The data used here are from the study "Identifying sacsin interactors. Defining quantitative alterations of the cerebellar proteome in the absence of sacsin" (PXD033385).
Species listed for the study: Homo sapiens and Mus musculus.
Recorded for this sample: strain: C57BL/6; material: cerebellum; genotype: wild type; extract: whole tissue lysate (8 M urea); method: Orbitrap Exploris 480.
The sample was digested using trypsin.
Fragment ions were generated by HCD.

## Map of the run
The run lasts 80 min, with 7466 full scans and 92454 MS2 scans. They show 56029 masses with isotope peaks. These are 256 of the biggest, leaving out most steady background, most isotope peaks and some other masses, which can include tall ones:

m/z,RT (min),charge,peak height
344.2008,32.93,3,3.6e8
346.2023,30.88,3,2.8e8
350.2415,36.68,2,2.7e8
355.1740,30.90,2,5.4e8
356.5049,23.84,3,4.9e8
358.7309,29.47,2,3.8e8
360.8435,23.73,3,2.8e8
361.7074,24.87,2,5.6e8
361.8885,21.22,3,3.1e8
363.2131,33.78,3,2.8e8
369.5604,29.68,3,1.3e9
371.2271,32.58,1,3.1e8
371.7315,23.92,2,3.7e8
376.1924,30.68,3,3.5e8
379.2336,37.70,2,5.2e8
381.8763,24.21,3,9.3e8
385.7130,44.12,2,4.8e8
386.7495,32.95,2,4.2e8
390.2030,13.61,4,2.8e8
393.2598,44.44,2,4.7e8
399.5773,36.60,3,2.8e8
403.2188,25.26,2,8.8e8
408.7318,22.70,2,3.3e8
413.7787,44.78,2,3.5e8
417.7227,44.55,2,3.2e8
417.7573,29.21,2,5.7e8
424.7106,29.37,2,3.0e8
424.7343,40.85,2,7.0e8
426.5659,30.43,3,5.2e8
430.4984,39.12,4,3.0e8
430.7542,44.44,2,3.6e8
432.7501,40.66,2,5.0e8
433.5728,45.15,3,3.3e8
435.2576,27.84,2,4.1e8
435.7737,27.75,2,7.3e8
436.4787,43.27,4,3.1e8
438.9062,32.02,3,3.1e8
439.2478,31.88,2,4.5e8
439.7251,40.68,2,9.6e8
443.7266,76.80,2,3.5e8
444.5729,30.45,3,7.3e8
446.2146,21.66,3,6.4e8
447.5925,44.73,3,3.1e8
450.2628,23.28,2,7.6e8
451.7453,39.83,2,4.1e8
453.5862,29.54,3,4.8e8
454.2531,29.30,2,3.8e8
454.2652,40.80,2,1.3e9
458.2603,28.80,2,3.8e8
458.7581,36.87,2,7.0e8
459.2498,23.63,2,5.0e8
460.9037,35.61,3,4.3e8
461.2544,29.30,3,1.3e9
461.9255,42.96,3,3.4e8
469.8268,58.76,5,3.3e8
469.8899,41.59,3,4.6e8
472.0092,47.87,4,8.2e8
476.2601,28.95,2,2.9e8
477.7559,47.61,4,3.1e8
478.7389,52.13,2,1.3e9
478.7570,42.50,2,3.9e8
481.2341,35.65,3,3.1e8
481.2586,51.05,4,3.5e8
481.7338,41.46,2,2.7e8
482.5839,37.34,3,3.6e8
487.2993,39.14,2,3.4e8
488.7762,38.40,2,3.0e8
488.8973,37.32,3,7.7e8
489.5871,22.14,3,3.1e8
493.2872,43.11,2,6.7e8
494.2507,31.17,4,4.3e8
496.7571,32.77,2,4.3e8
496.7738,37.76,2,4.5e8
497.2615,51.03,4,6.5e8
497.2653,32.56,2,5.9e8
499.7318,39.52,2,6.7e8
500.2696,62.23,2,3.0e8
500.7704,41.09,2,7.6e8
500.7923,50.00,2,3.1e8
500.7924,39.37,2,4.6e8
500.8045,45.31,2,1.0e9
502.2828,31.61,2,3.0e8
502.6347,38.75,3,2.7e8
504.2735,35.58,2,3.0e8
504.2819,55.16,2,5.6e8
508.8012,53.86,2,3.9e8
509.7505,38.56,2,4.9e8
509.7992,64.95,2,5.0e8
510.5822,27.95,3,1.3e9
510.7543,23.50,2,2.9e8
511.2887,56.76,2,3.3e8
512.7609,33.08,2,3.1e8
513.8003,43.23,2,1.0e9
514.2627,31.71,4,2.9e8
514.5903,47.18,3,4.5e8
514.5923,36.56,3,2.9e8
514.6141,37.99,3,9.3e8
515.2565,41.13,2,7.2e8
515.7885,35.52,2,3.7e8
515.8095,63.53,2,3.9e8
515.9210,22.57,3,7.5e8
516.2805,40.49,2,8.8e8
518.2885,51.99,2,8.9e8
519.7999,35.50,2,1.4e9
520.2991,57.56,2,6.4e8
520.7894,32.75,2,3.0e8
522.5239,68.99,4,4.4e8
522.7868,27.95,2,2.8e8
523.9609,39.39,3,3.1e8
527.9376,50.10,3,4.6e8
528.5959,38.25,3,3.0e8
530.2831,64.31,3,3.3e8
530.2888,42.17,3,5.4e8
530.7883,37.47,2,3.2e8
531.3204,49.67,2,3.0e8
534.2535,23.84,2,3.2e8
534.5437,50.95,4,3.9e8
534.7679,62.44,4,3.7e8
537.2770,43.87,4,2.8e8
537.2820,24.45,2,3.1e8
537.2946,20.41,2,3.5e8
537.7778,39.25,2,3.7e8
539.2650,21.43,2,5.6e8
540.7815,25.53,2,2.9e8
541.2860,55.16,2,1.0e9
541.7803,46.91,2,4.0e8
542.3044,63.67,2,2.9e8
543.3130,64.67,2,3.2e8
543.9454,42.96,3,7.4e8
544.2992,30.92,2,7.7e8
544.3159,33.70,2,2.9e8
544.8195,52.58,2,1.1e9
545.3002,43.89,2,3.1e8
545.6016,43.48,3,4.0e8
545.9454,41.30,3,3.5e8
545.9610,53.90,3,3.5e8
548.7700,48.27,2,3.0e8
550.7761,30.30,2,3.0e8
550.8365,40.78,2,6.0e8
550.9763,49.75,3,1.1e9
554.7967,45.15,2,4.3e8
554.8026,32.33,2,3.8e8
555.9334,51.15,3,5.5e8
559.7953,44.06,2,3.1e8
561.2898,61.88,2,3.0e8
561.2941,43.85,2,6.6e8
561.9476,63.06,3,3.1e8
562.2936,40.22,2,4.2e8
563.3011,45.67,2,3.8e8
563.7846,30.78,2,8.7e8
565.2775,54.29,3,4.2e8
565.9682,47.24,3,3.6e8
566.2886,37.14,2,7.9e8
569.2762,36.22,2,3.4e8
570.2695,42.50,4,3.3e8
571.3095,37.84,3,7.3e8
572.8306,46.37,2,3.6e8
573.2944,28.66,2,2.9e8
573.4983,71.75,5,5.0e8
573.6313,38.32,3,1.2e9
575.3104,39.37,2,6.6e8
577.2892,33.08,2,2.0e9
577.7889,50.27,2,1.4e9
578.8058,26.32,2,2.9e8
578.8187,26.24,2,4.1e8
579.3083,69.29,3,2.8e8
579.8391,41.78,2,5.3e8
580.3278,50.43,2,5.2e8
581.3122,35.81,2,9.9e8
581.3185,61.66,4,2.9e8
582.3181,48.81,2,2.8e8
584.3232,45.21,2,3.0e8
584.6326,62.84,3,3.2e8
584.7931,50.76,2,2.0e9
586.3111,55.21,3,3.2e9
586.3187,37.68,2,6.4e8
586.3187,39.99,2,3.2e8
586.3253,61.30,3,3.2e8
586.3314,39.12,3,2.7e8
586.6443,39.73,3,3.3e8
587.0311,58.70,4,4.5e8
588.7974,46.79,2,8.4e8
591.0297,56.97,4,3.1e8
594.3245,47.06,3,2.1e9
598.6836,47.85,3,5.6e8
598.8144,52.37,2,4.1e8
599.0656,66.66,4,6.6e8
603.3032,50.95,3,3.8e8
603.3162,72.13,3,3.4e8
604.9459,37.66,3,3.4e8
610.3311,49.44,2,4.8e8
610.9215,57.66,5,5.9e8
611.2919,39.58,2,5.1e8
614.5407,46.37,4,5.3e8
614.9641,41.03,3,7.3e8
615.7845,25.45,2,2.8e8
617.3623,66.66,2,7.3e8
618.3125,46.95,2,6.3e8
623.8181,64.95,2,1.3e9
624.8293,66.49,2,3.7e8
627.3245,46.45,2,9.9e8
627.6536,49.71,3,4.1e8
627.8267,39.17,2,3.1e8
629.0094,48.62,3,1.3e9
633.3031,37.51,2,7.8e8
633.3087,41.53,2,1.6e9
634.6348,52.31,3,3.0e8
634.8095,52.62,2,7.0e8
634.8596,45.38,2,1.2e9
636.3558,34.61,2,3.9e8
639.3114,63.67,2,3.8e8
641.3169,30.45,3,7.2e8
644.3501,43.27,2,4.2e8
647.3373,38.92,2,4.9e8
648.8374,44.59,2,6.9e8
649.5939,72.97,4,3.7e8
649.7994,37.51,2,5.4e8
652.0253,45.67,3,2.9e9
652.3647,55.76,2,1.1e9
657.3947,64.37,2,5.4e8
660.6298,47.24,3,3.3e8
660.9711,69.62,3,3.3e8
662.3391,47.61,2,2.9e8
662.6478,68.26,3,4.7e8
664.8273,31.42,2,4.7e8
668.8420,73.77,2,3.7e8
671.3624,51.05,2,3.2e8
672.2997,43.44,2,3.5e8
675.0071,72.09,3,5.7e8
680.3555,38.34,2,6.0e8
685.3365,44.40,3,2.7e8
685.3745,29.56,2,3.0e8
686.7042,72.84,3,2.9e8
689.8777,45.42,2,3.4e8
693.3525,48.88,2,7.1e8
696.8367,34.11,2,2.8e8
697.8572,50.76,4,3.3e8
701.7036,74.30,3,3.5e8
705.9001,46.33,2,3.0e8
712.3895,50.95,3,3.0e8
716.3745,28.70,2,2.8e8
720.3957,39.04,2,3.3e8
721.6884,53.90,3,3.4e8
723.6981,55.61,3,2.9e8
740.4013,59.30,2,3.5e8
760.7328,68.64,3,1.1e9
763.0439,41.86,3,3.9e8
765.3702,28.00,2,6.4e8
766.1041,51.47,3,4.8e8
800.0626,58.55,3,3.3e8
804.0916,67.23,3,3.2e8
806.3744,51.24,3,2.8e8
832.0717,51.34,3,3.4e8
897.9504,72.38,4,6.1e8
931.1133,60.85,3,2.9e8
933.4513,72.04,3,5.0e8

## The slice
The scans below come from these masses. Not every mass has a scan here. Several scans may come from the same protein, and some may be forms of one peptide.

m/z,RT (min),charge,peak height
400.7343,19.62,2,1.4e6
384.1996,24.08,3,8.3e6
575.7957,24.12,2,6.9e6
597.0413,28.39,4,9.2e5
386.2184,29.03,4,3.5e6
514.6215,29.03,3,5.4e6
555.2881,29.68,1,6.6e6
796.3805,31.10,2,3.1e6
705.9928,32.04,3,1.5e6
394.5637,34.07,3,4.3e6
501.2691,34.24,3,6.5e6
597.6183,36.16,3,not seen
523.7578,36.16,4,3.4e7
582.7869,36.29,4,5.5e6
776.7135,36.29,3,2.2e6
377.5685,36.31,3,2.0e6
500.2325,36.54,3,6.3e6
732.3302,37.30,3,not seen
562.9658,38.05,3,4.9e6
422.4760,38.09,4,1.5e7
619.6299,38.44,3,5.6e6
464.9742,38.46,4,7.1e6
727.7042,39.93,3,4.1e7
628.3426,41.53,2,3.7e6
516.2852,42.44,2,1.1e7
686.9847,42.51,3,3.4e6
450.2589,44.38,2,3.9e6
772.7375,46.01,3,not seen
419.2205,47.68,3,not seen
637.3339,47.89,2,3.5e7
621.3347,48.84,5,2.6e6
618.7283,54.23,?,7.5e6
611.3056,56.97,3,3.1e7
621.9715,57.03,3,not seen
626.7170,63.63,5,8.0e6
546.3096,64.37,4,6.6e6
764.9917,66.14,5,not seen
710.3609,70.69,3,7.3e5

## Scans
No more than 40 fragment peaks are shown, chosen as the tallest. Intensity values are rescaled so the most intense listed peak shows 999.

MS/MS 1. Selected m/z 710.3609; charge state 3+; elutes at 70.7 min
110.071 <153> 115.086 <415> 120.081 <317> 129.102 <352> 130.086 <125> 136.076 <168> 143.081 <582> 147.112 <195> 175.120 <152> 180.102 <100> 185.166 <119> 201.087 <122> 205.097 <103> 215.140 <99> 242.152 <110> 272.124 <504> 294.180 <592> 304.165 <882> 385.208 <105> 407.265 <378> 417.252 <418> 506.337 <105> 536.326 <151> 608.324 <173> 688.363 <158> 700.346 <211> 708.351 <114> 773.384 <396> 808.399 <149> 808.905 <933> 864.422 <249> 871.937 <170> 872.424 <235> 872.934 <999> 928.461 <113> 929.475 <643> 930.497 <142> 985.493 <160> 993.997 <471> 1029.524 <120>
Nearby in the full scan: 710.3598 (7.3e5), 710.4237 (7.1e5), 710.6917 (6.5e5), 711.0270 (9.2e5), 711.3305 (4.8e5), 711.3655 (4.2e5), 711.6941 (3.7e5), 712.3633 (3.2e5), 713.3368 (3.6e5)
Top candidate: AAELQAQW[Oxidation]ERLEALAEER
Confidence: 70%
From: Spectrin beta chain (Sptbn2, Q68FG2), if the peptide is right
Assignments:
175.120	y1
304.165	y2
688.363	y6
930.497	y8
608.324	y10(2+)
773.384	y12(2+)
808.905	y13(2+)
872.934	y14(2+)
929.475	y15(2+)
993.997	y16(2+)
1029.524	y17(2+)
143.081	b2
272.124	b3
385.208	b4
700.346	y11-18(2+)
864.422	y14-17(2+)
985.493	y16-17(2+)
115.086	a2
201.087	int(AE)
242.152	int(LQ)

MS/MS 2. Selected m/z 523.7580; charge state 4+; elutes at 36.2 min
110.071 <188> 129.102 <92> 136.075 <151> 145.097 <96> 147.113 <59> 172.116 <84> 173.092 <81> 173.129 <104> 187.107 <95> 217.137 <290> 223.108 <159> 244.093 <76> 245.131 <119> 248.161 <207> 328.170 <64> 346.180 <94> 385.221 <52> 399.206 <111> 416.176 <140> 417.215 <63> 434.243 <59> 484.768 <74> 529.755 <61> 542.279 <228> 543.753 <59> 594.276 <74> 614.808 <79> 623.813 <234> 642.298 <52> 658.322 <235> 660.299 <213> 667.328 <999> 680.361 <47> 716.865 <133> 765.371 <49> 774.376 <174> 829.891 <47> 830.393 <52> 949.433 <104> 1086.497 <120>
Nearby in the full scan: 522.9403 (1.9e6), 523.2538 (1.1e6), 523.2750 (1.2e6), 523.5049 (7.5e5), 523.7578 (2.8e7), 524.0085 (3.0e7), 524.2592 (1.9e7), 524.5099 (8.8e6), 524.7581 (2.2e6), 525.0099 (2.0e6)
Top candidate: MLTAQDVSYDEARNLHTK
Confidence: 99%
From: Spectrin beta chain (Sptbn2, Q68FG2)
Assignments:
147.113	y1
248.161	y2
385.221	y3
484.768	y8(2+)
542.279	y9(2+)
623.813	y10(2+)
667.328	y11(2+)
716.865	y12(2+)
774.376	y13(2+)
245.131	b2
346.180	b3
417.215	b4
660.299	b6
129.102	y1-18
614.808	y10-18(2+)
658.322	y11-18(2+)
765.371	y13-18(2+)
829.891	y14-17(2+)
328.170	b3-18
399.206	b4-18
642.298	b6-18
217.137	a2
145.097	int(TA-28)
173.092	int(TA)
187.107	int(VS)
244.093	int(QD)
416.176	int(TAQD)
110.071	imm(H)
136.075	imm(Y)
830.393	y14-17(2+) 13C

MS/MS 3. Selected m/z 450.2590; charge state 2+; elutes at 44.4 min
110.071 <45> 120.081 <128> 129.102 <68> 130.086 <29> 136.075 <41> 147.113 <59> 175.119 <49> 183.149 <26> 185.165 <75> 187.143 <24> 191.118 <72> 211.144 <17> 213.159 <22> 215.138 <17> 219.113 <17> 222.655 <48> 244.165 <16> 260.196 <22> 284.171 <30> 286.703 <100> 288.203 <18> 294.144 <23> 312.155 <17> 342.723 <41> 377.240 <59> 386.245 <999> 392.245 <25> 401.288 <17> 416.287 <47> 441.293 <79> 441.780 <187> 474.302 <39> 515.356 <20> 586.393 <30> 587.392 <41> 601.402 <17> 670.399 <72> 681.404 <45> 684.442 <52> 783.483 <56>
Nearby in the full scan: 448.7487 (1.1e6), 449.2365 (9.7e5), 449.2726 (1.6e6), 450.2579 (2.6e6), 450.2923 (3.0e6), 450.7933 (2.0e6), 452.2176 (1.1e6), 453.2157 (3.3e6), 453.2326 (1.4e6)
Top candidate: AFNAIVHK
Confidence: 45%
From: Spectrin beta chain (Sptbn2, Q68FG2), if the peptide is right
Assignments:
147.113	y1
284.171	y2
681.404	y6
219.113	b2
129.102	y1-18
130.086	y1-17
191.118	a2
110.071	imm(H)
120.081	imm(F)

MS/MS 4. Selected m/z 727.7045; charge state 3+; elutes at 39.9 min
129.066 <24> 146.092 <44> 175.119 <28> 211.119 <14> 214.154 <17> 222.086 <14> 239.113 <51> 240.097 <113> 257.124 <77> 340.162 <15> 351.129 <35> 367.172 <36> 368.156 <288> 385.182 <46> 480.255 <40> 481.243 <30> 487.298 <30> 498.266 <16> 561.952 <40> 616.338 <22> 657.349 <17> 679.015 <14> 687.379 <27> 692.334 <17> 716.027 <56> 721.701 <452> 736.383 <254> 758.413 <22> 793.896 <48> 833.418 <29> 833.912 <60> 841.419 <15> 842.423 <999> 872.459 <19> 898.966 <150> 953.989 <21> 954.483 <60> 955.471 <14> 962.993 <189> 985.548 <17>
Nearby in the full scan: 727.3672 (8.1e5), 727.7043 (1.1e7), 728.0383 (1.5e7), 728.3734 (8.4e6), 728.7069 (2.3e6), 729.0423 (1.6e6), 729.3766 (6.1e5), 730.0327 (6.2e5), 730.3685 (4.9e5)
Top candidate: QQQLPDGTGRDLNAAEALQR
Confidence: 99%
From: Spectrin beta chain (Sptbn2, Q68FG2)
Assignments:
175.119	y1
487.298	y4
616.338	y5
687.379	y6
758.413	y7
872.459	y8
985.548	y9
657.349	y12(2+)
736.383	y14(2+)
793.896	y15(2+)
842.423	y16(2+)
898.966	y17(2+)
962.993	y18(2+)
257.124	b2
385.182	b3
498.266	b4
833.418	y16-18(2+)
833.912	y16-17(2+)
953.989	y18-18(2+)
954.483	y18-17(2+)
239.113	b2-18
240.097	b2-17
367.172	b3-18
368.156	b3-17
480.255	b4-18
481.243	b4-17
692.334	b6-18
721.701	p-18(3+)

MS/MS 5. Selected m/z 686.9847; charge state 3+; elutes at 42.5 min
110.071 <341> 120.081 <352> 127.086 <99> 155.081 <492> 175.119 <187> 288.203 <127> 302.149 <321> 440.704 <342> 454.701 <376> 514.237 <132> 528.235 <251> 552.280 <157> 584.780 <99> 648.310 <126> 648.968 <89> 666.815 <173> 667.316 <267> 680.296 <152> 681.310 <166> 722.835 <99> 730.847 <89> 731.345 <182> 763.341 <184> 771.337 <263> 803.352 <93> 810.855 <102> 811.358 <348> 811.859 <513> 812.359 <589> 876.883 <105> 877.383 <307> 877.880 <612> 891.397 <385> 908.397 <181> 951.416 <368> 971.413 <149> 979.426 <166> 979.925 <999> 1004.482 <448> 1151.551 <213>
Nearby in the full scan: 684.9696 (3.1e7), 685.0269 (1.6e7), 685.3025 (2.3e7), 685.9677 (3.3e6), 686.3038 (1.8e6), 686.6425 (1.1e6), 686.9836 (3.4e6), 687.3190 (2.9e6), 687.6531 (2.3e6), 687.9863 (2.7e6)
Top candidate: DNREQQHFLQDCQELR
Confidence: 99%
From: Spectrin beta chain (Sptbn2, Q68FG2)
Assignments:
175.119	y1
288.203	y2
648.310	y5
763.341	y6
891.397	y7
1004.482	y8
1151.551	y9
771.337	b6
908.397	b7
454.701	b7(2+)
528.235	b8(2+)
584.780	b9(2+)
681.310	p-17(3+)
110.071	imm(H)
120.081	imm(F)

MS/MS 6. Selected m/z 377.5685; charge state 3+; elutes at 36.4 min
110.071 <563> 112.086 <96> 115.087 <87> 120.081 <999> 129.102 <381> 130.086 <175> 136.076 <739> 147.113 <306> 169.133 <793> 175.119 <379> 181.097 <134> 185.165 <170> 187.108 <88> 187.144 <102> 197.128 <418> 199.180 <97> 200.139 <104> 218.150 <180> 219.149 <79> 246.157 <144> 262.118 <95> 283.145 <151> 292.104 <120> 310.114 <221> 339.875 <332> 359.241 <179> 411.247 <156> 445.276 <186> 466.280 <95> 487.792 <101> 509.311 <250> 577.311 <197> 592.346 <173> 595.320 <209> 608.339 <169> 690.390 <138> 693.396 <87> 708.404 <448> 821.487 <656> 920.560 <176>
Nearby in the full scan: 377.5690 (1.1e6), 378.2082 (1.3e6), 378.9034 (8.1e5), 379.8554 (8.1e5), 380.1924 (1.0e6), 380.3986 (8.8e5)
Top candidate: IPVIIERYK
Confidence: 99%
From: Microtubule-associated protein 1 light chain 3 alpha (Map1lc3a, Q91VR7) (or a close relative)
Assignments:
147.113	y1
466.280	y3
595.320	y4
708.404	y5
821.487	y6
411.247	y6(2+)
920.560	y7
509.311	y8(2+)
339.875	y8(3+)
129.102	y1-18
130.086	y1-17
577.311	y4-18
690.390	y5-18
112.086	imm(R-17)
136.076	imm(Y)

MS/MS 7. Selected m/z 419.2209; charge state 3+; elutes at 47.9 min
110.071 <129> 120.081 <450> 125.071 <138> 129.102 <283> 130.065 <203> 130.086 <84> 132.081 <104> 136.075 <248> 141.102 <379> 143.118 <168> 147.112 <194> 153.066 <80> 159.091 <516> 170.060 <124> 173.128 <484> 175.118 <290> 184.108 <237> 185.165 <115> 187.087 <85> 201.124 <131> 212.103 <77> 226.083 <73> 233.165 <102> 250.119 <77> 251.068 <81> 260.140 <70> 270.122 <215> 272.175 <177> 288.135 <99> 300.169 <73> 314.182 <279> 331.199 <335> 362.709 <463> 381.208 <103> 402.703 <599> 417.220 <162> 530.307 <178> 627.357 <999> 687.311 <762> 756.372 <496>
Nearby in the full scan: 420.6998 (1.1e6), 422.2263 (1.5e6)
Top candidate: LWTVPT[Dehydrated]NMPSK
Confidence: 35%
From: Oligodendrocyte-myelin glycoprotein (Omg, Q63912), if the peptide is right
Assignments:
147.112	y1
331.199	y3
756.372	y7
300.169	b2
129.102	y1-18
130.086	y1-17
272.175	a2
159.091	imm(W)

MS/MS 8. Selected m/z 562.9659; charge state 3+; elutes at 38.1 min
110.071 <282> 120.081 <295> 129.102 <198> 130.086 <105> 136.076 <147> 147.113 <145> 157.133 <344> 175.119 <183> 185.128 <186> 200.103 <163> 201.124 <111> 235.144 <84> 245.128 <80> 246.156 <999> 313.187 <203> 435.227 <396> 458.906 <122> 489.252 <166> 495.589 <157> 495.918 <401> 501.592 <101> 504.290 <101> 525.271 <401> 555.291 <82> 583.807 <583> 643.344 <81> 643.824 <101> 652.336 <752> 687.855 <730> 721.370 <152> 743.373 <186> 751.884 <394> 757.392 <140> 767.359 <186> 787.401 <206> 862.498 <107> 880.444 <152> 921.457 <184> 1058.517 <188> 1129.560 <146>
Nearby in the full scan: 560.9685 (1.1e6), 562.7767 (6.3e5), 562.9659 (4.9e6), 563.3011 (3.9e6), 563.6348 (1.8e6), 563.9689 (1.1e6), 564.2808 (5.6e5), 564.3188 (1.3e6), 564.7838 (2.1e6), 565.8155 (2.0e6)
Top candidate: LAQAHGFQGFLRDAR
Confidence: 99%
From: Spectrin beta chain (Sptbn2, Q68FG2)
Assignments:
175.119	y1
246.156	y2
555.291	y9(2+)
583.807	y10(2+)
652.336	y11(2+)
687.855	y12(2+)
458.906	y12(3+)
751.884	y13(2+)
501.592	y13(3+)
787.401	y14(2+)
525.271	y14(3+)
185.128	b2
313.187	b3
721.370	b13(2+)
643.824	y11-17(2+)
743.373	y13-17(2+)
157.133	a2
200.103	int(AQ)
110.071	imm(H)
120.081	imm(F)

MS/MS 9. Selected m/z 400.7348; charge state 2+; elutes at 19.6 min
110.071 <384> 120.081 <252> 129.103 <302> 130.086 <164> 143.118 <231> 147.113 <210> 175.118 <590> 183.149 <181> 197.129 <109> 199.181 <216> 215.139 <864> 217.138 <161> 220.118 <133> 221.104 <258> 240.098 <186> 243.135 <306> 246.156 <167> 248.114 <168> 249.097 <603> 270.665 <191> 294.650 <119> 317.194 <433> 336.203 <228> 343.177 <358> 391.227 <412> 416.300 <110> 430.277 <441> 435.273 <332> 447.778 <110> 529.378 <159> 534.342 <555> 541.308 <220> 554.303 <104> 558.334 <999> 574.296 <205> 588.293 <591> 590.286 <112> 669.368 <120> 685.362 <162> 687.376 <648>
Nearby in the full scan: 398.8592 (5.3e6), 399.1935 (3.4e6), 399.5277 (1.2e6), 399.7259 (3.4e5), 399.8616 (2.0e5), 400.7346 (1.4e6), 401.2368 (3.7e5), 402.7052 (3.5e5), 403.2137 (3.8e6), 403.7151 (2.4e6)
Top candidate: LEQLAAR
Confidence: 99%
From: Spectrin beta chain (Sptbn2, Q68FG2)
Assignments:
175.118	y1
246.156	y2
317.194	y3
430.277	y4
558.334	y5
687.376	y6
243.135	b2
541.308	y5-17
669.368	y6-18
215.139	a2

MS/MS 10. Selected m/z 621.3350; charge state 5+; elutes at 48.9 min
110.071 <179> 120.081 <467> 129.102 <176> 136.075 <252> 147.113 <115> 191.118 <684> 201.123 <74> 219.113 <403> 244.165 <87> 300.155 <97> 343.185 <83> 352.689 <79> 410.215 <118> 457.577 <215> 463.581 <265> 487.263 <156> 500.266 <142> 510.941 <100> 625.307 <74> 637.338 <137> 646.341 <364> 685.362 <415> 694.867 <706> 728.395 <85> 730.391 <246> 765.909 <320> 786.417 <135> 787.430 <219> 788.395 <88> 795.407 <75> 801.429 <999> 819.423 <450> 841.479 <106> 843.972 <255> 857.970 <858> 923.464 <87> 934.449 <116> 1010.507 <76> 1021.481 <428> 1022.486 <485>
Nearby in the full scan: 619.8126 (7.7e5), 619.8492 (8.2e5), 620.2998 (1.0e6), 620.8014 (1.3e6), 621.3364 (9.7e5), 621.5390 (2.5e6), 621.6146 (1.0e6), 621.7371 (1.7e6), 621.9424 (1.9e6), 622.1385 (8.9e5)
Top candidate: AHRPTLDALREQAAALPPALSHTPEVQGR
Confidence: 90%
From: Spectrin beta chain (Sptbn2, Q68FG2)
Assignments:
685.362	y6
343.185	y6(2+)
786.417	y7
923.464	y8
1010.507	y9
646.341	y12(2+)
694.867	b12(2+)
463.581	b12(3+)
730.391	b13(2+)
487.263	b13(3+)
765.909	b14(2+)
510.941	b14(3+)
801.429	b15(2+)
857.970	b16(2+)
637.338	y12-18(2+)
201.123	int(LS)
300.155	int(LDA)
110.071	imm(H)

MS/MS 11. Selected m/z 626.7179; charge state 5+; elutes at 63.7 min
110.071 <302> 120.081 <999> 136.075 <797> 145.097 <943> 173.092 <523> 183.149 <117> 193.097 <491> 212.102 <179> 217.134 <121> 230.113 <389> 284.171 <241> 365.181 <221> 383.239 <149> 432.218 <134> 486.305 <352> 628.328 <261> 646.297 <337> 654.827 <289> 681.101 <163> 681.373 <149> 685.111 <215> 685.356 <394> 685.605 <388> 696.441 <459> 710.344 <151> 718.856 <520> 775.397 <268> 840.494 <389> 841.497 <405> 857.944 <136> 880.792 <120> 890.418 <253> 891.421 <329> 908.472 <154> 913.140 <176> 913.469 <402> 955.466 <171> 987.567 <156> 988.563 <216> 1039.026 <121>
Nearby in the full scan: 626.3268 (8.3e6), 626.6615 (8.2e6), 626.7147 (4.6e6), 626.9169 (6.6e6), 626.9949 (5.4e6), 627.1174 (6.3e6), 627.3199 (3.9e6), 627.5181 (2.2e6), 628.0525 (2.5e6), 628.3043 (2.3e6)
Top candidate: TAGYPNVNVHNFTTSWRDGLAFNAIVHK
Confidence: 90%
From: Spectrin beta chain (Sptbn2, Q68FG2)
Assignments:
284.171	y2
383.239	y3
857.944	y15(2+)
908.472	y16(2+)
1039.026	y18(2+)
880.792	y23(3+)
913.140	y24(3+)
173.092	b2
230.113	b3
212.102	b3-18
145.097	a2
110.071	imm(H)
120.081	imm(F)
136.075	imm(Y)
913.469	y24(3+) 13C
Another precursor seems to contribute: TRLDC[Carbamidomethyl]PFFGSPIPTLR/3 at m/z 626.33, with y4 486.305, b5 646.297, y6 696.441, y8 840.494, b7 890.418, y9 987.567

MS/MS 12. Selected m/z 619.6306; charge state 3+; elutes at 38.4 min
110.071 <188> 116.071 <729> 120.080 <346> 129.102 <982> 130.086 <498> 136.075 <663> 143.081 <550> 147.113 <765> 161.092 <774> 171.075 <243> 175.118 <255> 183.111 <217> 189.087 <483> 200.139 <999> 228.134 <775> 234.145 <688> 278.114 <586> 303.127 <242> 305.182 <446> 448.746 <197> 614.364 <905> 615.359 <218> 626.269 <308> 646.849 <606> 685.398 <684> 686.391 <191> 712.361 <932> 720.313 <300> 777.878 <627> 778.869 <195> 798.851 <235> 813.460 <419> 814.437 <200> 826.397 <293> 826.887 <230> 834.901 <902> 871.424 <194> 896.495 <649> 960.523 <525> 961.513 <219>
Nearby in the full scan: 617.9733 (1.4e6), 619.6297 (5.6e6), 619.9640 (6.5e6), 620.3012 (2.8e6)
Top candidate: STNMMGHRVDYFIASK
Confidence: 99%
From: Translocation protein SEC62 (Sec62, Q8BU14)
Assignments:
147.113	y1
234.145	y2
305.182	y3
712.361	y12(2+)
777.878	y13(2+)
834.901	y14(2+)
189.087	b2
303.127	b3
720.313	b12(2+)
129.102	y1-18
130.086	y1-17
826.397	y7-17
171.075	b2-18
161.092	a2
110.071	imm(H)
120.080	imm(F)
136.075	imm(Y)
Another precursor seems to contribute: YNFQAPAVTAR/2 at m/z 619.32, with y1 175.118, b2 278.114, y6 614.364, y7 685.398, y8 813.460, y9 960.523

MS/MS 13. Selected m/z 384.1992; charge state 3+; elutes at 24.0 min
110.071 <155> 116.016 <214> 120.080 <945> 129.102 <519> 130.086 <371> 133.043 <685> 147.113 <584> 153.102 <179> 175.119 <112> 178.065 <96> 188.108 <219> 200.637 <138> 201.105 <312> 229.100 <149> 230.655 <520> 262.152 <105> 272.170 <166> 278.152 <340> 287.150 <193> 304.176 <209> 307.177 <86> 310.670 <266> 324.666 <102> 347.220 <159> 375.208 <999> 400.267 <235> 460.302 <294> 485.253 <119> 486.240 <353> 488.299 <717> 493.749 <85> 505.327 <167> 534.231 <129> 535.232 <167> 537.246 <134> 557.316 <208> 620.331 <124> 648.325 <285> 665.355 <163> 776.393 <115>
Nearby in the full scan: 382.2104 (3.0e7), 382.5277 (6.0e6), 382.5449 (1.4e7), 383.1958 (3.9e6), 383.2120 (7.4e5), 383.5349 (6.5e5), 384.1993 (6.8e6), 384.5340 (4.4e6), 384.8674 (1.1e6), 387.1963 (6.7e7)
Top candidate: FRALC[Carbamidomethyl]QPMK
Confidence: 99%
From: Spectrin beta chain (Sptbn2, Q68FG2)
Assignments:
147.113	y1
278.152	y2
304.176	b2
375.208	b3
188.108	b3(2+)
488.299	b4
648.325	b5
324.666	b5(2+)
776.393	b6
129.102	y1-18
130.086	y1-17
485.253	y4-18
486.240	y4-17
493.749	y8-17(2+)
287.150	b2-17
347.220	a3
460.302	a4
620.331	a5
201.105	int(PM-28)
229.100	int(PM)
120.080	imm(F)
133.043	imm(C(cam))

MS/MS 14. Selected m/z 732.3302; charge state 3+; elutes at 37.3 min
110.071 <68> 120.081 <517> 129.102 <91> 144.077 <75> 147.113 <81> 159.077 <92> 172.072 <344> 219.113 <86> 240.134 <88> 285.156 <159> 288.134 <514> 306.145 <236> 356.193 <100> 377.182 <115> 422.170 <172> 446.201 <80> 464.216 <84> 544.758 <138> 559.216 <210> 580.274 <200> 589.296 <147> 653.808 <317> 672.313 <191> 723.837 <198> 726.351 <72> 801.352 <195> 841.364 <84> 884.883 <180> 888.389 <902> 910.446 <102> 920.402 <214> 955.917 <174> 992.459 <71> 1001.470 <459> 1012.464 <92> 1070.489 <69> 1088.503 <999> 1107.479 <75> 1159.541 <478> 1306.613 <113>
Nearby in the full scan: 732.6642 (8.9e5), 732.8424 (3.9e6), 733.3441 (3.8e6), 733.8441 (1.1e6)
Top candidate: [Carbamyl]-QLAASSQDMIDHEHPESTR
Confidence: 90%
From: Spectrin beta chain (Sptbn2, Q68FG2)
Assignments:
589.296	y5
726.351	y6
992.459	y8
1107.479	y9
841.364	y14(2+)
884.883	y15(2+)
920.402	y16(2+)
955.917	y17(2+)
1012.464	y18(2+)
172.072	b1
285.156	b2
356.193	b3
1088.503	b10
1070.489	b10-18
144.077	a1
110.071	imm(H)

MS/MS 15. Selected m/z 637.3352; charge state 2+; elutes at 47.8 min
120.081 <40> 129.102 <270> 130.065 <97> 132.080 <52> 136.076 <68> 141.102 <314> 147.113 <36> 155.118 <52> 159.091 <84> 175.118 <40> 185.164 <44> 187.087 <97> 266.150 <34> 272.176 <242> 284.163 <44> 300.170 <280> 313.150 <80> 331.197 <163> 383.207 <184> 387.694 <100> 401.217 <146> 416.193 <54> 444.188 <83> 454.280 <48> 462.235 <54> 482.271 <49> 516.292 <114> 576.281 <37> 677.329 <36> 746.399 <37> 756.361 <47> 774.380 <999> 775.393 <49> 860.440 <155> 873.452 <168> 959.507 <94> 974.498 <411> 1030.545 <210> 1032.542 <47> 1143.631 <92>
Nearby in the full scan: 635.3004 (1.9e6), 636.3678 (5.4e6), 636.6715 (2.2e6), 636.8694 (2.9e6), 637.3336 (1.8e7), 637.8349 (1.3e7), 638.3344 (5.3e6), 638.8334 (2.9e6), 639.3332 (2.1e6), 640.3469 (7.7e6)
Top candidate: LWTVPTNMPSK
Confidence: 99%
From: Oligodendrocyte-myelin glycoprotein (Omg, Q63912)
Assignments:
147.113	y1
331.197	y3
462.235	y4
576.281	y5
677.329	y6
774.380	y7
387.694	y7(2+)
873.452	y8
974.498	y9
300.170	b2
401.217	b3
129.102	y1-18
383.207	b3-18
482.271	b4-18
272.176	a2
313.150	int(PTN)
444.188	int(PTNM)
159.091	imm(W)
Another precursor seems to contribute: KLAVNMVPFPR/2 at m/z 636.37, with y1 175.118, y4 516.292, y6 746.399, y7 860.440, y8 959.507, y9 1030.545, y10 1143.631

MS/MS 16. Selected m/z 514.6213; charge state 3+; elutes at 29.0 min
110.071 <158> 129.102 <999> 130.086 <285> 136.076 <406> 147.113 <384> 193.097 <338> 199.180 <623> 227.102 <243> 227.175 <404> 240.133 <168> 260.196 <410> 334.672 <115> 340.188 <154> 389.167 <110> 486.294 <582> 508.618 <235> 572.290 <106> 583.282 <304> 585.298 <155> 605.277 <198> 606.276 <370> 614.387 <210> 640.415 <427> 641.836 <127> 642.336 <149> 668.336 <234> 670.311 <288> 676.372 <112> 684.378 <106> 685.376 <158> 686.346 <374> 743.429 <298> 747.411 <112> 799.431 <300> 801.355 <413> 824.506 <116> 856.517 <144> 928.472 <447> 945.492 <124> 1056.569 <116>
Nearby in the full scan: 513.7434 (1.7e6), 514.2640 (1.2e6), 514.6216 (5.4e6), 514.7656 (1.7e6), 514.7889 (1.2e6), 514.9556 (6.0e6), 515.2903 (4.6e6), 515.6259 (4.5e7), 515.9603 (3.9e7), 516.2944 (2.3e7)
Top candidate: EGRELTLEKPELK
Confidence: 99%
From: Spectrin beta chain (Sptbn2, Q68FG2)
Assignments:
147.113	y1
260.196	y2
486.294	y4
614.387	y5
743.429	y6
856.517	y7
585.298	b5
686.346	b6
799.431	b7
928.472	b8
1056.569	b9
641.836	b11(2+)
129.102	y1-18
130.086	y1-17
668.336	b6-18
334.672	b6-18(2+)
508.618	p-18(3+)
227.102	int(PE)
340.188	int(PEL)
642.336	b11(2+) 13C

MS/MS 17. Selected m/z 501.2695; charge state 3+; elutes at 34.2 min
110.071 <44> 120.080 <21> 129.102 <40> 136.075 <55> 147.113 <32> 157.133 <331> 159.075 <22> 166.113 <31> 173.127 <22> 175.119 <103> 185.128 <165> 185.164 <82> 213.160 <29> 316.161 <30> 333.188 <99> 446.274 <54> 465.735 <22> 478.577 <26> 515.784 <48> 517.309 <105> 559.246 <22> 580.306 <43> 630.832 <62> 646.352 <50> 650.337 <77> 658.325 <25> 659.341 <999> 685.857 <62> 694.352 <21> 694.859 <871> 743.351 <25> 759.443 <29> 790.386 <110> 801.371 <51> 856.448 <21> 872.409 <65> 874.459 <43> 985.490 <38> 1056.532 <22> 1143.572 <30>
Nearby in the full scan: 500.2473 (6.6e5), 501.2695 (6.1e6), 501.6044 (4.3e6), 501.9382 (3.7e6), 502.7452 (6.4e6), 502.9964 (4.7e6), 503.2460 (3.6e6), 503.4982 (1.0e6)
Top candidate: LAGTERDLEAISAR
Confidence: 99%
From: Spectrin beta chain (Sptbn2, Q68FG2)
Assignments:
175.119	y1
333.188	y3
446.274	y4
517.309	y5
646.352	y6
874.459	y8
515.784	y9(2+)
580.306	y10(2+)
630.832	y11(2+)
659.341	y12(2+)
694.859	y13(2+)
185.128	b2
856.448	b8
985.490	b9
1056.532	b10
316.161	y3-17
650.337	y12-18(2+)
685.857	y13-18(2+)
157.133	a2
159.075	int(GT)

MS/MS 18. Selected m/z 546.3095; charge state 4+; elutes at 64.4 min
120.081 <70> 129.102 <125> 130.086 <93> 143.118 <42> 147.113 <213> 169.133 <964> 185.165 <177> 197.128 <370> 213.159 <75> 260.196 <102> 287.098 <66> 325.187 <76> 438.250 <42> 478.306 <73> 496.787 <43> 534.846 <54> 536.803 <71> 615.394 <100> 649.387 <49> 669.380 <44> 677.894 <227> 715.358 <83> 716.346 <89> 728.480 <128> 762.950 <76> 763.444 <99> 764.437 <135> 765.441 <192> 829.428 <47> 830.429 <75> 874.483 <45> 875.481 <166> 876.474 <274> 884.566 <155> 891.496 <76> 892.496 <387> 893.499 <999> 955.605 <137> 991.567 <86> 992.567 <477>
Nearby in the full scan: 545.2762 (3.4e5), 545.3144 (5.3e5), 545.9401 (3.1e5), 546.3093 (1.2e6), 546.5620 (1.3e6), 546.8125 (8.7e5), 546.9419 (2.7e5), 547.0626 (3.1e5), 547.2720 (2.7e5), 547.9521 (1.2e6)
Top candidate: VIESTQGLGNDLAGVLALQRK
Confidence: 99%
From: Spectrin beta chain (Sptbn2, Q68FG2)
Assignments:
147.113	y1
615.394	y5
728.480	y6
884.566	y8
955.605	y9
478.306	y9(2+)
534.846	y10(2+)
649.387	y12(2+)
677.894	y13(2+)
762.950	y15(2+)
213.159	b2
715.358	b7
129.102	y1-18
130.086	y1-17
669.380	y13-17(2+)
185.165	a2
287.098	int(GND)

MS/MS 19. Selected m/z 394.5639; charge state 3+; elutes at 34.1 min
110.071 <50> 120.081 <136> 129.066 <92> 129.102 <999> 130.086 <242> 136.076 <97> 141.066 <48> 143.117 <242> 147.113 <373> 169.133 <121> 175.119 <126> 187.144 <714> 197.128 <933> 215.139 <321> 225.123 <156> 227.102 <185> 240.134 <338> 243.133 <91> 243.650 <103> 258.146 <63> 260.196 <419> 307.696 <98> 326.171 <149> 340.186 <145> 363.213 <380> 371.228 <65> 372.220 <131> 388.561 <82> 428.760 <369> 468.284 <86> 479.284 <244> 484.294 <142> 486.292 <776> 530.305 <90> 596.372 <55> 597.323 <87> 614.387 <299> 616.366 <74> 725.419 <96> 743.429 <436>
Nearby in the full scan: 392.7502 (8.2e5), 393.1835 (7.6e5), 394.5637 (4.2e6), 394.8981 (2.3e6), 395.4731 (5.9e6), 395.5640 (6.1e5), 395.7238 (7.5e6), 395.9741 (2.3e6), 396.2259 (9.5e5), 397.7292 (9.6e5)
Compared with scan 16, the neutral mass is about 360.17 Da lighter. Shared peaks include scan 16's y1, y2, y4, y5 and y6. Shifted by that mass: scan 16's b5 to 225.123 (b2 here), b6 to 326.171 (b3 here).
Top candidate: [Glu->pyro-Glu]-ELTLEKPELK
Confidence: 75%
From: Spectrin beta chain (Sptbn2, Q68FG2), if the peptide is right
Assignments:
147.113	y1
260.196	y2
486.292	y4
243.650	y4(2+)
614.387	y5
307.696	y5(2+)
743.429	y6
372.220	y6(2+)
428.760	y7(2+)
479.284	y8(2+)
225.123	b2
326.171	b3
129.102	y1-18
130.086	y1-17
371.228	y3-18
468.284	y4-18
596.372	y5-18
725.419	y6-18
363.213	y6-18(2+)
340.186	b6-17(2+)
197.128	a2
388.561	p-18(3+)
187.144	int(LT-28)
215.139	int(LT)
227.102	int(PE)
240.134	int(EK-18)
243.133	int(LE)
258.146	int(EK)

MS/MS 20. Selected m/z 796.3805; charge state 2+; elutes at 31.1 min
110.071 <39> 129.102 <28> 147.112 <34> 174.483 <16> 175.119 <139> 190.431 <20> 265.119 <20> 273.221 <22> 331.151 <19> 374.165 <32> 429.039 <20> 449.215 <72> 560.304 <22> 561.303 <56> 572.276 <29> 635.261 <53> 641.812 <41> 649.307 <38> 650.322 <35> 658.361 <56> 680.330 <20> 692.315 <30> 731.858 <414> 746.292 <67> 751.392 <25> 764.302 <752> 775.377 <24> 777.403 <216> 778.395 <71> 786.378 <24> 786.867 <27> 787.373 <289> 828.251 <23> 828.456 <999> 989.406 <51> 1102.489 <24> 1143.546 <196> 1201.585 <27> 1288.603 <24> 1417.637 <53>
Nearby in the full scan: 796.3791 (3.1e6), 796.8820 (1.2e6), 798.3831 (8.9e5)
Top candidate: EYRPCDPQLVSER
Confidence: 99%
From: Spectrin beta chain (Sptbn2, Q68FG2)
Assignments:
175.119	y1
828.456	y7
1143.546	y10
572.276	y10(2+)
650.322	y11(2+)
731.858	y12(2+)
449.215	b3
764.302	b6
989.406	b8
1102.489	b9
1288.603	b11
1417.637	b12
374.165	y3-17
641.812	y11-17(2+)
746.292	b6-18
265.119	a2
787.373	p-18(2+)

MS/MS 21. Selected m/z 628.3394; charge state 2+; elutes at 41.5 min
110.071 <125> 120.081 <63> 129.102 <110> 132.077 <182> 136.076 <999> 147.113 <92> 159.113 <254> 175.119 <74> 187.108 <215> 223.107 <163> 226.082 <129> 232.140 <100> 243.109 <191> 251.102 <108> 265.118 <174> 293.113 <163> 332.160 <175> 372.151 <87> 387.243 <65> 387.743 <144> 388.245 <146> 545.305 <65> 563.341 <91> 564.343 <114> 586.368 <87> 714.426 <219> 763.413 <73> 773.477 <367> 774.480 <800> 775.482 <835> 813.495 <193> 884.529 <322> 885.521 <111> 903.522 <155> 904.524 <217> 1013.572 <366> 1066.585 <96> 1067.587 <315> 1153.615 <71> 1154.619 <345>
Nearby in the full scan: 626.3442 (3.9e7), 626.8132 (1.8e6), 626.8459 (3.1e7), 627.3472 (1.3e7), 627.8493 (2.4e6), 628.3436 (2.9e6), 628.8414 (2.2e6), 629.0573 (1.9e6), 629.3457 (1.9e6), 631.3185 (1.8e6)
Top candidate: NQEAVQQLLGR
Confidence: 99%
From: Spectrin beta chain (Sptbn2, Q68FG2)
Assignments:
175.119	y1
232.140	y2
586.368	y5
714.426	y6
813.495	y7
884.529	y8
1013.572	y9
243.109	b2
372.151	b3
226.082	b2-17

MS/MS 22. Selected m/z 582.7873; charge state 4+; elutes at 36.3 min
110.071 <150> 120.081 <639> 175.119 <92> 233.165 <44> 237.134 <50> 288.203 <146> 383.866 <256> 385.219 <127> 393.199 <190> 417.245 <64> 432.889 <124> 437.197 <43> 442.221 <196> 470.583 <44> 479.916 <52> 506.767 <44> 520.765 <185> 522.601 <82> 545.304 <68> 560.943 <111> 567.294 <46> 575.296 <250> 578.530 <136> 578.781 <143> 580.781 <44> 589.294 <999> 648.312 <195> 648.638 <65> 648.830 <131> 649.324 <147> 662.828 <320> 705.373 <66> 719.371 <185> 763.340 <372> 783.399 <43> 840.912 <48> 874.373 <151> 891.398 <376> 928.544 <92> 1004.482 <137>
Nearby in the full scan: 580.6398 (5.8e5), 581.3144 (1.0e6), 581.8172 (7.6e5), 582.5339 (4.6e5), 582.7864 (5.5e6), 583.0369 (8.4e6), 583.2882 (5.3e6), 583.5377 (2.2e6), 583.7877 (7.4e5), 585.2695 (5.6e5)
Against scan 5, the neutral mass is about 269.19 Da heavier. Shared peaks include scan 5's y1, y2, y5, y6, y7 and y8. Shifted by that mass, divided by the ion's charge: that scan's b7(2+) to 589.294 (b9(2+) here), b8(2+) to 662.828 (b10(2+) here), b9(2+) to 719.371 (b11(2+) here).
Top candidate: LRDNREQQHFLQDCQELR
Confidence: 99%
From: Spectrin beta chain (Sptbn2, Q68FG2)
Assignments:
175.119	y1
288.203	y2
417.245	y3
545.304	y4
648.312	y5
763.340	y6
891.398	y7
1004.482	y8
648.638	y15(3+)
385.219	b3
520.765	b8(2+)
589.294	b9(2+)
393.199	b9(3+)
662.828	b10(2+)
442.221	b10(3+)
719.371	b11(2+)
479.916	b11(3+)
783.399	b12(2+)
522.601	b12(3+)
840.912	b13(2+)
560.943	b13(3+)
874.373	y7-17
437.197	y7-18(2+)
580.781	b9-17(2+)
578.530	p-17(4+)
110.071	imm(H)
120.081	imm(F)
578.781	p-17(4+) 13C

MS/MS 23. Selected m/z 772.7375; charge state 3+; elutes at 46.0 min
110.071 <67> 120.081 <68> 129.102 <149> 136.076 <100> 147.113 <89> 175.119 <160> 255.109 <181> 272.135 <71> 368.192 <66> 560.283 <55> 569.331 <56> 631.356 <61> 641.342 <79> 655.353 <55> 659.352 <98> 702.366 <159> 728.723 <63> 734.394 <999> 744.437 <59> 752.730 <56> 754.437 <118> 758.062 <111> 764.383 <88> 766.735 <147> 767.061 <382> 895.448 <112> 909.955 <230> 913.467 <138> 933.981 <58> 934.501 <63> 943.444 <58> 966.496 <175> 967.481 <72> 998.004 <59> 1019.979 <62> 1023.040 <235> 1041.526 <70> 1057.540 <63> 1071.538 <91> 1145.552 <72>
Top candidate: DRIIGTQEQLNQRWQQFR
Confidence: 99%
From: Spectrin beta chain (Sptbn2, Q68FG2)
Assignments:
175.119	y1
764.383	y5
702.366	y10(2+)
909.955	y14(2+)
966.496	y15(2+)
1023.040	y16(2+)
734.394	y17(3+)
272.135	b2
913.467	b8
1041.526	b9
933.981	b15(2+)
998.004	b16(2+)
1071.538	b17(2+)
1145.552	y8-17
255.109	b2-17
368.192	b3-17
895.448	b8-18
766.735	p-18(3+)
767.061	p-17(3+)
120.081	imm(F)

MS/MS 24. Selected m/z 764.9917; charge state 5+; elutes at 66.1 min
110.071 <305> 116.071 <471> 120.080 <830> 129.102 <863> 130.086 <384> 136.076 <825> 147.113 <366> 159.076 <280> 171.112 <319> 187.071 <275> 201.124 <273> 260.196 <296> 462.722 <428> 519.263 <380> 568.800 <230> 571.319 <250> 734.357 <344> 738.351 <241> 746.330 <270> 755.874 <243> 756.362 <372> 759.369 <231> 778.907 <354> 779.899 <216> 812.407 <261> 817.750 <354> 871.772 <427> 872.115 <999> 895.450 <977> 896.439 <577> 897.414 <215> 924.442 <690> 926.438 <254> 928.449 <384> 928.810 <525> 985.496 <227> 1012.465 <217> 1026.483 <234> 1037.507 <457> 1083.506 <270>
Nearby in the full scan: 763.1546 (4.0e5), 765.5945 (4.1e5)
Top candidate: KHEAIETDIVAYSGRVQAVDAVAAELAAEHYHDIK via the M+1 peak
Confidence: 85%
Runners-up: KHEAIETDIVAYSGRVQ[Deamidated]AVDAVAAELAAEHYHDIK, 5%
From: Spectrin beta chain (Sptbn2, Q68FG2)
Assignments (first sequence):
147.113	y1
260.196	y2
812.407	y6
1012.465	y8
1083.506	y9
734.357	y13(2+)
871.772	y24(3+)
895.450	y25(3+)
924.442	b8
462.722	b8(2+)
1037.507	b9
519.263	b9(2+)
568.800	b10(2+)
129.102	y1-18
130.086	y1-17
896.439	a8
159.076	int(DA-28)
171.112	int(VA)
187.071	int(DA)
110.071	imm(H)
136.076	imm(Y)

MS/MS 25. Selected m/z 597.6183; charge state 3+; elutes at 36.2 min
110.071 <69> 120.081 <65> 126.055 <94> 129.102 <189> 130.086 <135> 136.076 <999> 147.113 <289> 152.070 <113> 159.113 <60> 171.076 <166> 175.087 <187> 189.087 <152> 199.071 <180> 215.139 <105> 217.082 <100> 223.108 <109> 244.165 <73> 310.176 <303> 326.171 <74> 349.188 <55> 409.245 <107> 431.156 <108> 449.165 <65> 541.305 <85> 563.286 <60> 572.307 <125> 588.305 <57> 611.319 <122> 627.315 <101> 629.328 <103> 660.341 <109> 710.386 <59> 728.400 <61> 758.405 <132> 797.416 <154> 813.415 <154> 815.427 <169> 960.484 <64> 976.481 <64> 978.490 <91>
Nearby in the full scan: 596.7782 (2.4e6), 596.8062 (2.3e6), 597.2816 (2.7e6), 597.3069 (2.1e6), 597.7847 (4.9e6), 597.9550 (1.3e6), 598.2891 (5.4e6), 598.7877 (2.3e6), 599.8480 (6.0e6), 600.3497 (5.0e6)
Top candidate: QDMPPPGGYGPIDYKR
Confidence: 60%
Runners-up: AC[Carbamidomethyl]ARVITSHWAEDM[Oxidation]K, 5%
From: NADH dehydrogenase [ubiquinone] 1 alpha subcomplex subunit 13 (Ndufa13, Q9ERS2), if the peptide is right
Assignments (first sequence):
563.286	y10(2+)
660.341	y12(2+)
326.171	int(PID)
349.188	int(PPPG)
136.076	imm(Y)

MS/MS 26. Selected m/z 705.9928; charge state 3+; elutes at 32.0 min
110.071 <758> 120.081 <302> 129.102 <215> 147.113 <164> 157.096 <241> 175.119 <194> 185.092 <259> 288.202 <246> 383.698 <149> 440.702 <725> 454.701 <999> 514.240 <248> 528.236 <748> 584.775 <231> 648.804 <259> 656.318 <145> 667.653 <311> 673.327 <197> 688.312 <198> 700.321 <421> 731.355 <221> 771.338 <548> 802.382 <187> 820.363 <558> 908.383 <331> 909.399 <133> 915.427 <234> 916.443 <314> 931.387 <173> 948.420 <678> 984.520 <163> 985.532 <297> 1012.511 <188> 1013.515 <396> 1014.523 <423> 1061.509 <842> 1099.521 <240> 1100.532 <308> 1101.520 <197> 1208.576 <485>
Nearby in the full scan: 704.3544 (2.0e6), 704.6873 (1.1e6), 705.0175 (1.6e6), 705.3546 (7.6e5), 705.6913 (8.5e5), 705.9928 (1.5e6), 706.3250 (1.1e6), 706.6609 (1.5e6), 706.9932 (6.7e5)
Against scan 5, this peptide measures about 57.02 Da heavier. Shared peaks include that scan's b6, b7, b7(2+), b8(2+), b9(2+), y1 and y2. Moved by the same mass: scan 5's y6 to 820.363, y7 to 948.420, y8 to 1061.509, y9 to 1208.576.
Top candidate: DNREQQHFLQDC[Carbamidomethyl]QELR
Confidence: 90%
From: Spectrin beta chain (Sptbn2, Q68FG2)
Assignments:
175.119	y1
288.202	y2
820.363	y6
948.420	y7
1061.509	y8
1208.576	y9
673.327	y10(2+)
667.653	y15(3+)
771.338	b6
908.383	b7
454.701	b7(2+)
528.236	b8(2+)
584.775	b9(2+)
648.804	b10(2+)
688.312	y5-17
931.387	y7-17
700.321	p-17(3+)
110.071	imm(H)
120.081	imm(F)

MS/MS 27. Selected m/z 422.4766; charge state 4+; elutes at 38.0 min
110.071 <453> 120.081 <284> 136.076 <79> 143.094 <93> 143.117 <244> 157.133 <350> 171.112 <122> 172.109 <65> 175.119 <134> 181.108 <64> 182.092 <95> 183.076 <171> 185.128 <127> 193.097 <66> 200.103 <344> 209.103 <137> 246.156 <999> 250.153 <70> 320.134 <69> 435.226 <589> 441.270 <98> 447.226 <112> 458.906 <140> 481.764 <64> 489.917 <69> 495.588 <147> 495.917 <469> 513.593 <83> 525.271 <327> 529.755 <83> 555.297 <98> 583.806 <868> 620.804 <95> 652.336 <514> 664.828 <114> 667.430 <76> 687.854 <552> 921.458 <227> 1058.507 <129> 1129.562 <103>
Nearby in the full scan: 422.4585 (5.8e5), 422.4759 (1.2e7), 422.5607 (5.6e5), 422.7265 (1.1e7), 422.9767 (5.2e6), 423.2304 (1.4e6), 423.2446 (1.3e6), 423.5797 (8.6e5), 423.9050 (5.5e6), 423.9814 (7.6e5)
The same neutral mass as scan 8, in a different charge state and at about the same time. The peaks in common include that scan's y1, y2, y9(2+), y10(2+), y11(2+), y12(2+), y12(3+) and y14(3+).
Top candidate: LAQAHGFQGFLRDAR
Confidence: 99%
From: Spectrin beta chain (Sptbn2, Q68FG2)
Assignments:
175.119	y1
246.156	y2
481.764	y8(2+)
555.297	y9(2+)
583.806	y10(2+)
652.336	y11(2+)
435.226	y11(3+)
687.854	y12(2+)
458.906	y12(3+)
525.271	y14(3+)
185.128	b2
157.133	a2
172.109	int(AQ-28)
181.108	int(AH-28)
200.103	int(AQ)
209.103	int(AH)
110.071	imm(H)
120.081	imm(F)

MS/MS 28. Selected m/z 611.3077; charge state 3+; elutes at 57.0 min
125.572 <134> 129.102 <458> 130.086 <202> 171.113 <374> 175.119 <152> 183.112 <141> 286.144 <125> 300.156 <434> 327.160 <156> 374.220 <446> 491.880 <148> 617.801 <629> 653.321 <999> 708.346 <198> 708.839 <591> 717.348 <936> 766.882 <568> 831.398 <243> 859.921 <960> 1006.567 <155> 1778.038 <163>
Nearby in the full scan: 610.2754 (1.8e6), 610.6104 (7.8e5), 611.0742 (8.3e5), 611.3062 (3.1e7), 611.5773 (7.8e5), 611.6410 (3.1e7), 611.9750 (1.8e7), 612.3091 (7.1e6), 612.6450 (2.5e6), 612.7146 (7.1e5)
Top candidate: LGEVQAGWEDLRATMR
Confidence: 99%
From: Spectrin beta chain (Sptbn2, Q68FG2)
Assignments:
175.119	y1
374.220	y6(2+)
617.801	y10(2+)
653.321	y11(2+)
717.348	y12(2+)
766.882	y13(2+)
831.398	y14(2+)
859.921	y15(2+)
171.113	b2
300.156	b3
708.346	y12-18(2+)
708.839	y12-17(2+)

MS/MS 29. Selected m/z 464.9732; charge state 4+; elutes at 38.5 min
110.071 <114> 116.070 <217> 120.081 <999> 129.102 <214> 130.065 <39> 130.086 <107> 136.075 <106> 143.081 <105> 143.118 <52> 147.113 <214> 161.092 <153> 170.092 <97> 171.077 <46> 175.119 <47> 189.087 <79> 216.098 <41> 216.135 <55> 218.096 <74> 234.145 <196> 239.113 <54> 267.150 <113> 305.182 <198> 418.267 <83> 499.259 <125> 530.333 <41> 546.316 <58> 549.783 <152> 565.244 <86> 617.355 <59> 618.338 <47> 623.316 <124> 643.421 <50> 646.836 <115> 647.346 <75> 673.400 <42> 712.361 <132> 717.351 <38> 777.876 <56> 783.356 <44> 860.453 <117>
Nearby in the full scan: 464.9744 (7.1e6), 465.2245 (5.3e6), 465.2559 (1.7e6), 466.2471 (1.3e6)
The same neutral mass as scan 12, at another charge and at about the same time. Recurring here: that scan's b2, y1, y2, y3, y12(2+) and y13(2+).
Top candidate: STNMMGHRVDYFIASK
Confidence: 99%
From: Translocation protein SEC62 (Sec62, Q8BU14)
Assignments:
147.113	y1
234.145	y2
305.182	y3
418.267	y4
618.338	y10(2+)
646.836	y11(2+)
712.361	y12(2+)
777.876	y13(2+)
189.087	b2
565.244	b10(2+)
129.102	y1-18
130.086	y1-17
216.135	y2-18
171.077	b2-18
161.092	a2
216.098	int(TN)
110.071	imm(H)
120.081	imm(F)
136.075	imm(Y)

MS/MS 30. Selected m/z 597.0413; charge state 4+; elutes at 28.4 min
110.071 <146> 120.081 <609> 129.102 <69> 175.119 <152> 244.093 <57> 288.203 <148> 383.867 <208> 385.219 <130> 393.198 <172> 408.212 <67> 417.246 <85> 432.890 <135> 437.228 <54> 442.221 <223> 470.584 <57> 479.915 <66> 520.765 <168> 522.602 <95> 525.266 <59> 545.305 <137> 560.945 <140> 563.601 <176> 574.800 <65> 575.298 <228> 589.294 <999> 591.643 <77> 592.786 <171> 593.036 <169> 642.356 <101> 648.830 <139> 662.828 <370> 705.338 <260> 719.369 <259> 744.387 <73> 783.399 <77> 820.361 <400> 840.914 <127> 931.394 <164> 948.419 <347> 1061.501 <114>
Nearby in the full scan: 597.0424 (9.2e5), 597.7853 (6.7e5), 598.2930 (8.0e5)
Compared with scan 22, this peptide measures about 57.02 Da heavier. Recurring here: that scan's b12(2+), b12(3+), b13(2+), b13(3+), y1, y2, y3 and y4. Moved by the same mass: that scan's y5 to 705.338, y6 to 820.361, y7 to 948.419, y8 to 1061.501.
Top candidate: LRDNREQQHFLQDC[Carbamidomethyl]QELR
Confidence: 99%
From: Spectrin beta chain (Sptbn2, Q68FG2)
Assignments:
175.119	y1
288.203	y2
417.246	y3
545.305	y4
705.338	y5
820.361	y6
948.419	y7
1061.501	y8
385.219	b3
520.765	b8(2+)
589.294	b9(2+)
393.198	b9(3+)
662.828	b10(2+)
442.221	b10(3+)
719.369	b11(2+)
479.915	b11(3+)
783.399	b12(2+)
522.602	b12(3+)
840.914	b13(2+)
560.945	b13(3+)
931.394	y7-17
592.786	p-17(4+)
244.093	int(QD)
110.071	imm(H)
120.081	imm(F)
593.036	p-17(4+) 13C

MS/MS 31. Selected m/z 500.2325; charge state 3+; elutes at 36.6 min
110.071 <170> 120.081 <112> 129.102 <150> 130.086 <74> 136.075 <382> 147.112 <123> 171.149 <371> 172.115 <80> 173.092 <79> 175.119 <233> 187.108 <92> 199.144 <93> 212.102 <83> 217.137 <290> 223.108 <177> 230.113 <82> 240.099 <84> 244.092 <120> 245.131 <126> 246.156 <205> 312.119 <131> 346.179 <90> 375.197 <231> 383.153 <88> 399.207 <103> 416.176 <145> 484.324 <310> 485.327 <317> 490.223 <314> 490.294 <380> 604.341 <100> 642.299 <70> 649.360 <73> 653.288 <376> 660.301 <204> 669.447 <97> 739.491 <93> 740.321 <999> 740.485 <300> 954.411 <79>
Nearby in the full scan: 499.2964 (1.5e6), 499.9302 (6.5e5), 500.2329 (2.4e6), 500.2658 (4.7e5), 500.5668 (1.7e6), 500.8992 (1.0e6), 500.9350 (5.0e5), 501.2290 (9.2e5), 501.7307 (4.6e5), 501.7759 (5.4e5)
Against scan 2, this peptide measures about 593.33 Da lighter. The peaks in common include that scan's b2, b3 and b6.
Top candidate: MLTAQDVSYDEAR
Confidence: 99%
From: Spectrin beta chain (Sptbn2, Q68FG2)
Assignments:
175.119	y1
246.156	y2
375.197	y3
490.223	y4
653.288	y5
740.321	y6
954.411	y8
245.131	b2
346.179	b3
660.301	b6
399.207	b4-18
217.137	a2
173.092	int(TA)
187.108	int(VS)
244.092	int(QD)
416.176	int(TAQD)
136.075	imm(Y)

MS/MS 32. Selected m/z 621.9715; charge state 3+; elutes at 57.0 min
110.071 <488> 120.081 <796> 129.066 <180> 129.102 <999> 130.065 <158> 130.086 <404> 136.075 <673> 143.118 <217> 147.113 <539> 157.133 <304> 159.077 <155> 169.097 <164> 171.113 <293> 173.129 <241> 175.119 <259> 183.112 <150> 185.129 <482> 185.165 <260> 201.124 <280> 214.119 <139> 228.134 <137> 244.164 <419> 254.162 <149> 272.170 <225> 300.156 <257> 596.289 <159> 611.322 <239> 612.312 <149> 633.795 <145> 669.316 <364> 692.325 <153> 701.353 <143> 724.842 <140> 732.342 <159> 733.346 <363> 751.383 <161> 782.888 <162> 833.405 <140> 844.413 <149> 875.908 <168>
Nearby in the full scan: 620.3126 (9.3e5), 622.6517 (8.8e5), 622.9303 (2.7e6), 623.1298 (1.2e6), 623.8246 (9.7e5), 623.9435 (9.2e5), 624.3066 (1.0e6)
Top candidate: LGEVQAGW[Oxidation]EDLRATM[Oxidation]R
Confidence: 35%
From: Spectrin beta chain (Sptbn2, Q68FG2), if the peptide is right
Assignments:
175.119	y1
633.795	y10(2+)
669.316	y11(2+)
733.346	y12(2+)
782.888	y13(2+)
875.908	y15(2+)
171.113	b2
300.156	b3
596.289	y9-18(2+)
724.842	y12-17(2+)
143.118	a2

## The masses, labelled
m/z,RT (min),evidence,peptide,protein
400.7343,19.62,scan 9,LEQLAAR,Sptbn2
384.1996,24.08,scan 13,FRALC[Carbamidomethyl]QPMK,Sptbn2
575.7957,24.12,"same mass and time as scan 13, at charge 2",FRALC[Carbamidomethyl]QPMK,Sptbn2
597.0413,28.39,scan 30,LRDNREQQHFLQDC[Carbamidomethyl]QELR,Sptbn2
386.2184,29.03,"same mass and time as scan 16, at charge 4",EGRELTLEKPELK,Sptbn2
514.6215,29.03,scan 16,EGRELTLEKPELK,Sptbn2
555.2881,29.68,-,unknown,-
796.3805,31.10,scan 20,EYRPCDPQLVSER,Sptbn2
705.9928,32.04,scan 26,DNREQQHFLQDC[Carbamidomethyl]QELR,Sptbn2
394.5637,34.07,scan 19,[Glu->pyro-Glu]-ELTLEKPELK (uncertain),"Sptbn2, if the peptide is right"
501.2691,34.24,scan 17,LAGTERDLEAISAR,Sptbn2
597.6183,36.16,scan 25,QDMPPPGGYGPIDYKR (uncertain),"Ndufa13, if the peptide is right"
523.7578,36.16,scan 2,MLTAQDVSYDEARNLHTK,Sptbn2
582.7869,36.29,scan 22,LRDNREQQHFLQDCQELR,Sptbn2
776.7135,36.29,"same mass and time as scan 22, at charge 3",LRDNREQQHFLQDCQELR,Sptbn2
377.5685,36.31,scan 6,IPVIIERYK,Map1lc3a (or a close relative)
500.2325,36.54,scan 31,MLTAQDVSYDEAR,Sptbn2
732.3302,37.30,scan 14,[Carbamyl]-QLAASSQDMIDHEHPESTR,Sptbn2
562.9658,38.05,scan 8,LAQAHGFQGFLRDAR,Sptbn2
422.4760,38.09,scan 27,LAQAHGFQGFLRDAR,Sptbn2
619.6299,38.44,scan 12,STNMMGHRVDYFIASK,Sec62
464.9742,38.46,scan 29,STNMMGHRVDYFIASK,Sec62
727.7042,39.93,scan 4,QQQLPDGTGRDLNAAEALQR,Sptbn2
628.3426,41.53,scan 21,NQEAVQQLLGR,Sptbn2
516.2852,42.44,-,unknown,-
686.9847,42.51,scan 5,DNREQQHFLQDCQELR,Sptbn2
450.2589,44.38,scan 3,AFNAIVHK (only a guess),"Sptbn2, if the peptide is right"
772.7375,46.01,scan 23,DRIIGTQEQLNQRWQQFR,Sptbn2
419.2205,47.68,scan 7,LWTVPT[Dehydrated]NMPSK (only a guess),"Omg, if the peptide is right"
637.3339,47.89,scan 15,LWTVPTNMPSK,Omg
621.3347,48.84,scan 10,AHRPTLDALREQAAALPPALSHTPEVQGR,Sptbn2
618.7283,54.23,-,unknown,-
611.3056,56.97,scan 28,LGEVQAGWEDLRATMR,Sptbn2
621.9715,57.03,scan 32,LGEVQAGW[Oxidation]EDLRATM[Oxidation]R (only a guess),"Sptbn2, if the peptide is right"
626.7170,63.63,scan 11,TAGYPNVNVHNFTTSWRDGLAFNAIVHK,Sptbn2
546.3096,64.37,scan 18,VIESTQGLGNDLAGVLALQRK,Sptbn2
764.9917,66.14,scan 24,KHEAIETDIVAYSGRVQAVDAVAAELAAEHYHDIK via the M+1 peak,Sptbn2
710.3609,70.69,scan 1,AAELQAQW[Oxidation]ERLEALAEER (uncertain),"Sptbn2, if the peptide is right"

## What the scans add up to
- Scans 2, 4, 5, 8, 9, 10, 11, 13, 14, 16, 17, 18, 20, 21, 22, 23, 24, 26, 27, 28, 30 and 31: 19 peptides of Spectrin beta chain (Sptbn2, Q68FG2). These scans cover residues 190-217, 423-429, 466-500, 603-615, 798-826, 927-944, 980-1014, 1040-1055, 1168-1182, 1263-1291, 1298-1315, 1339-1351, 1470-1478, 1646-1664 and 1821-1840 of its 2388 residues. Scans 1, 3, 19 and 32 may belong here too.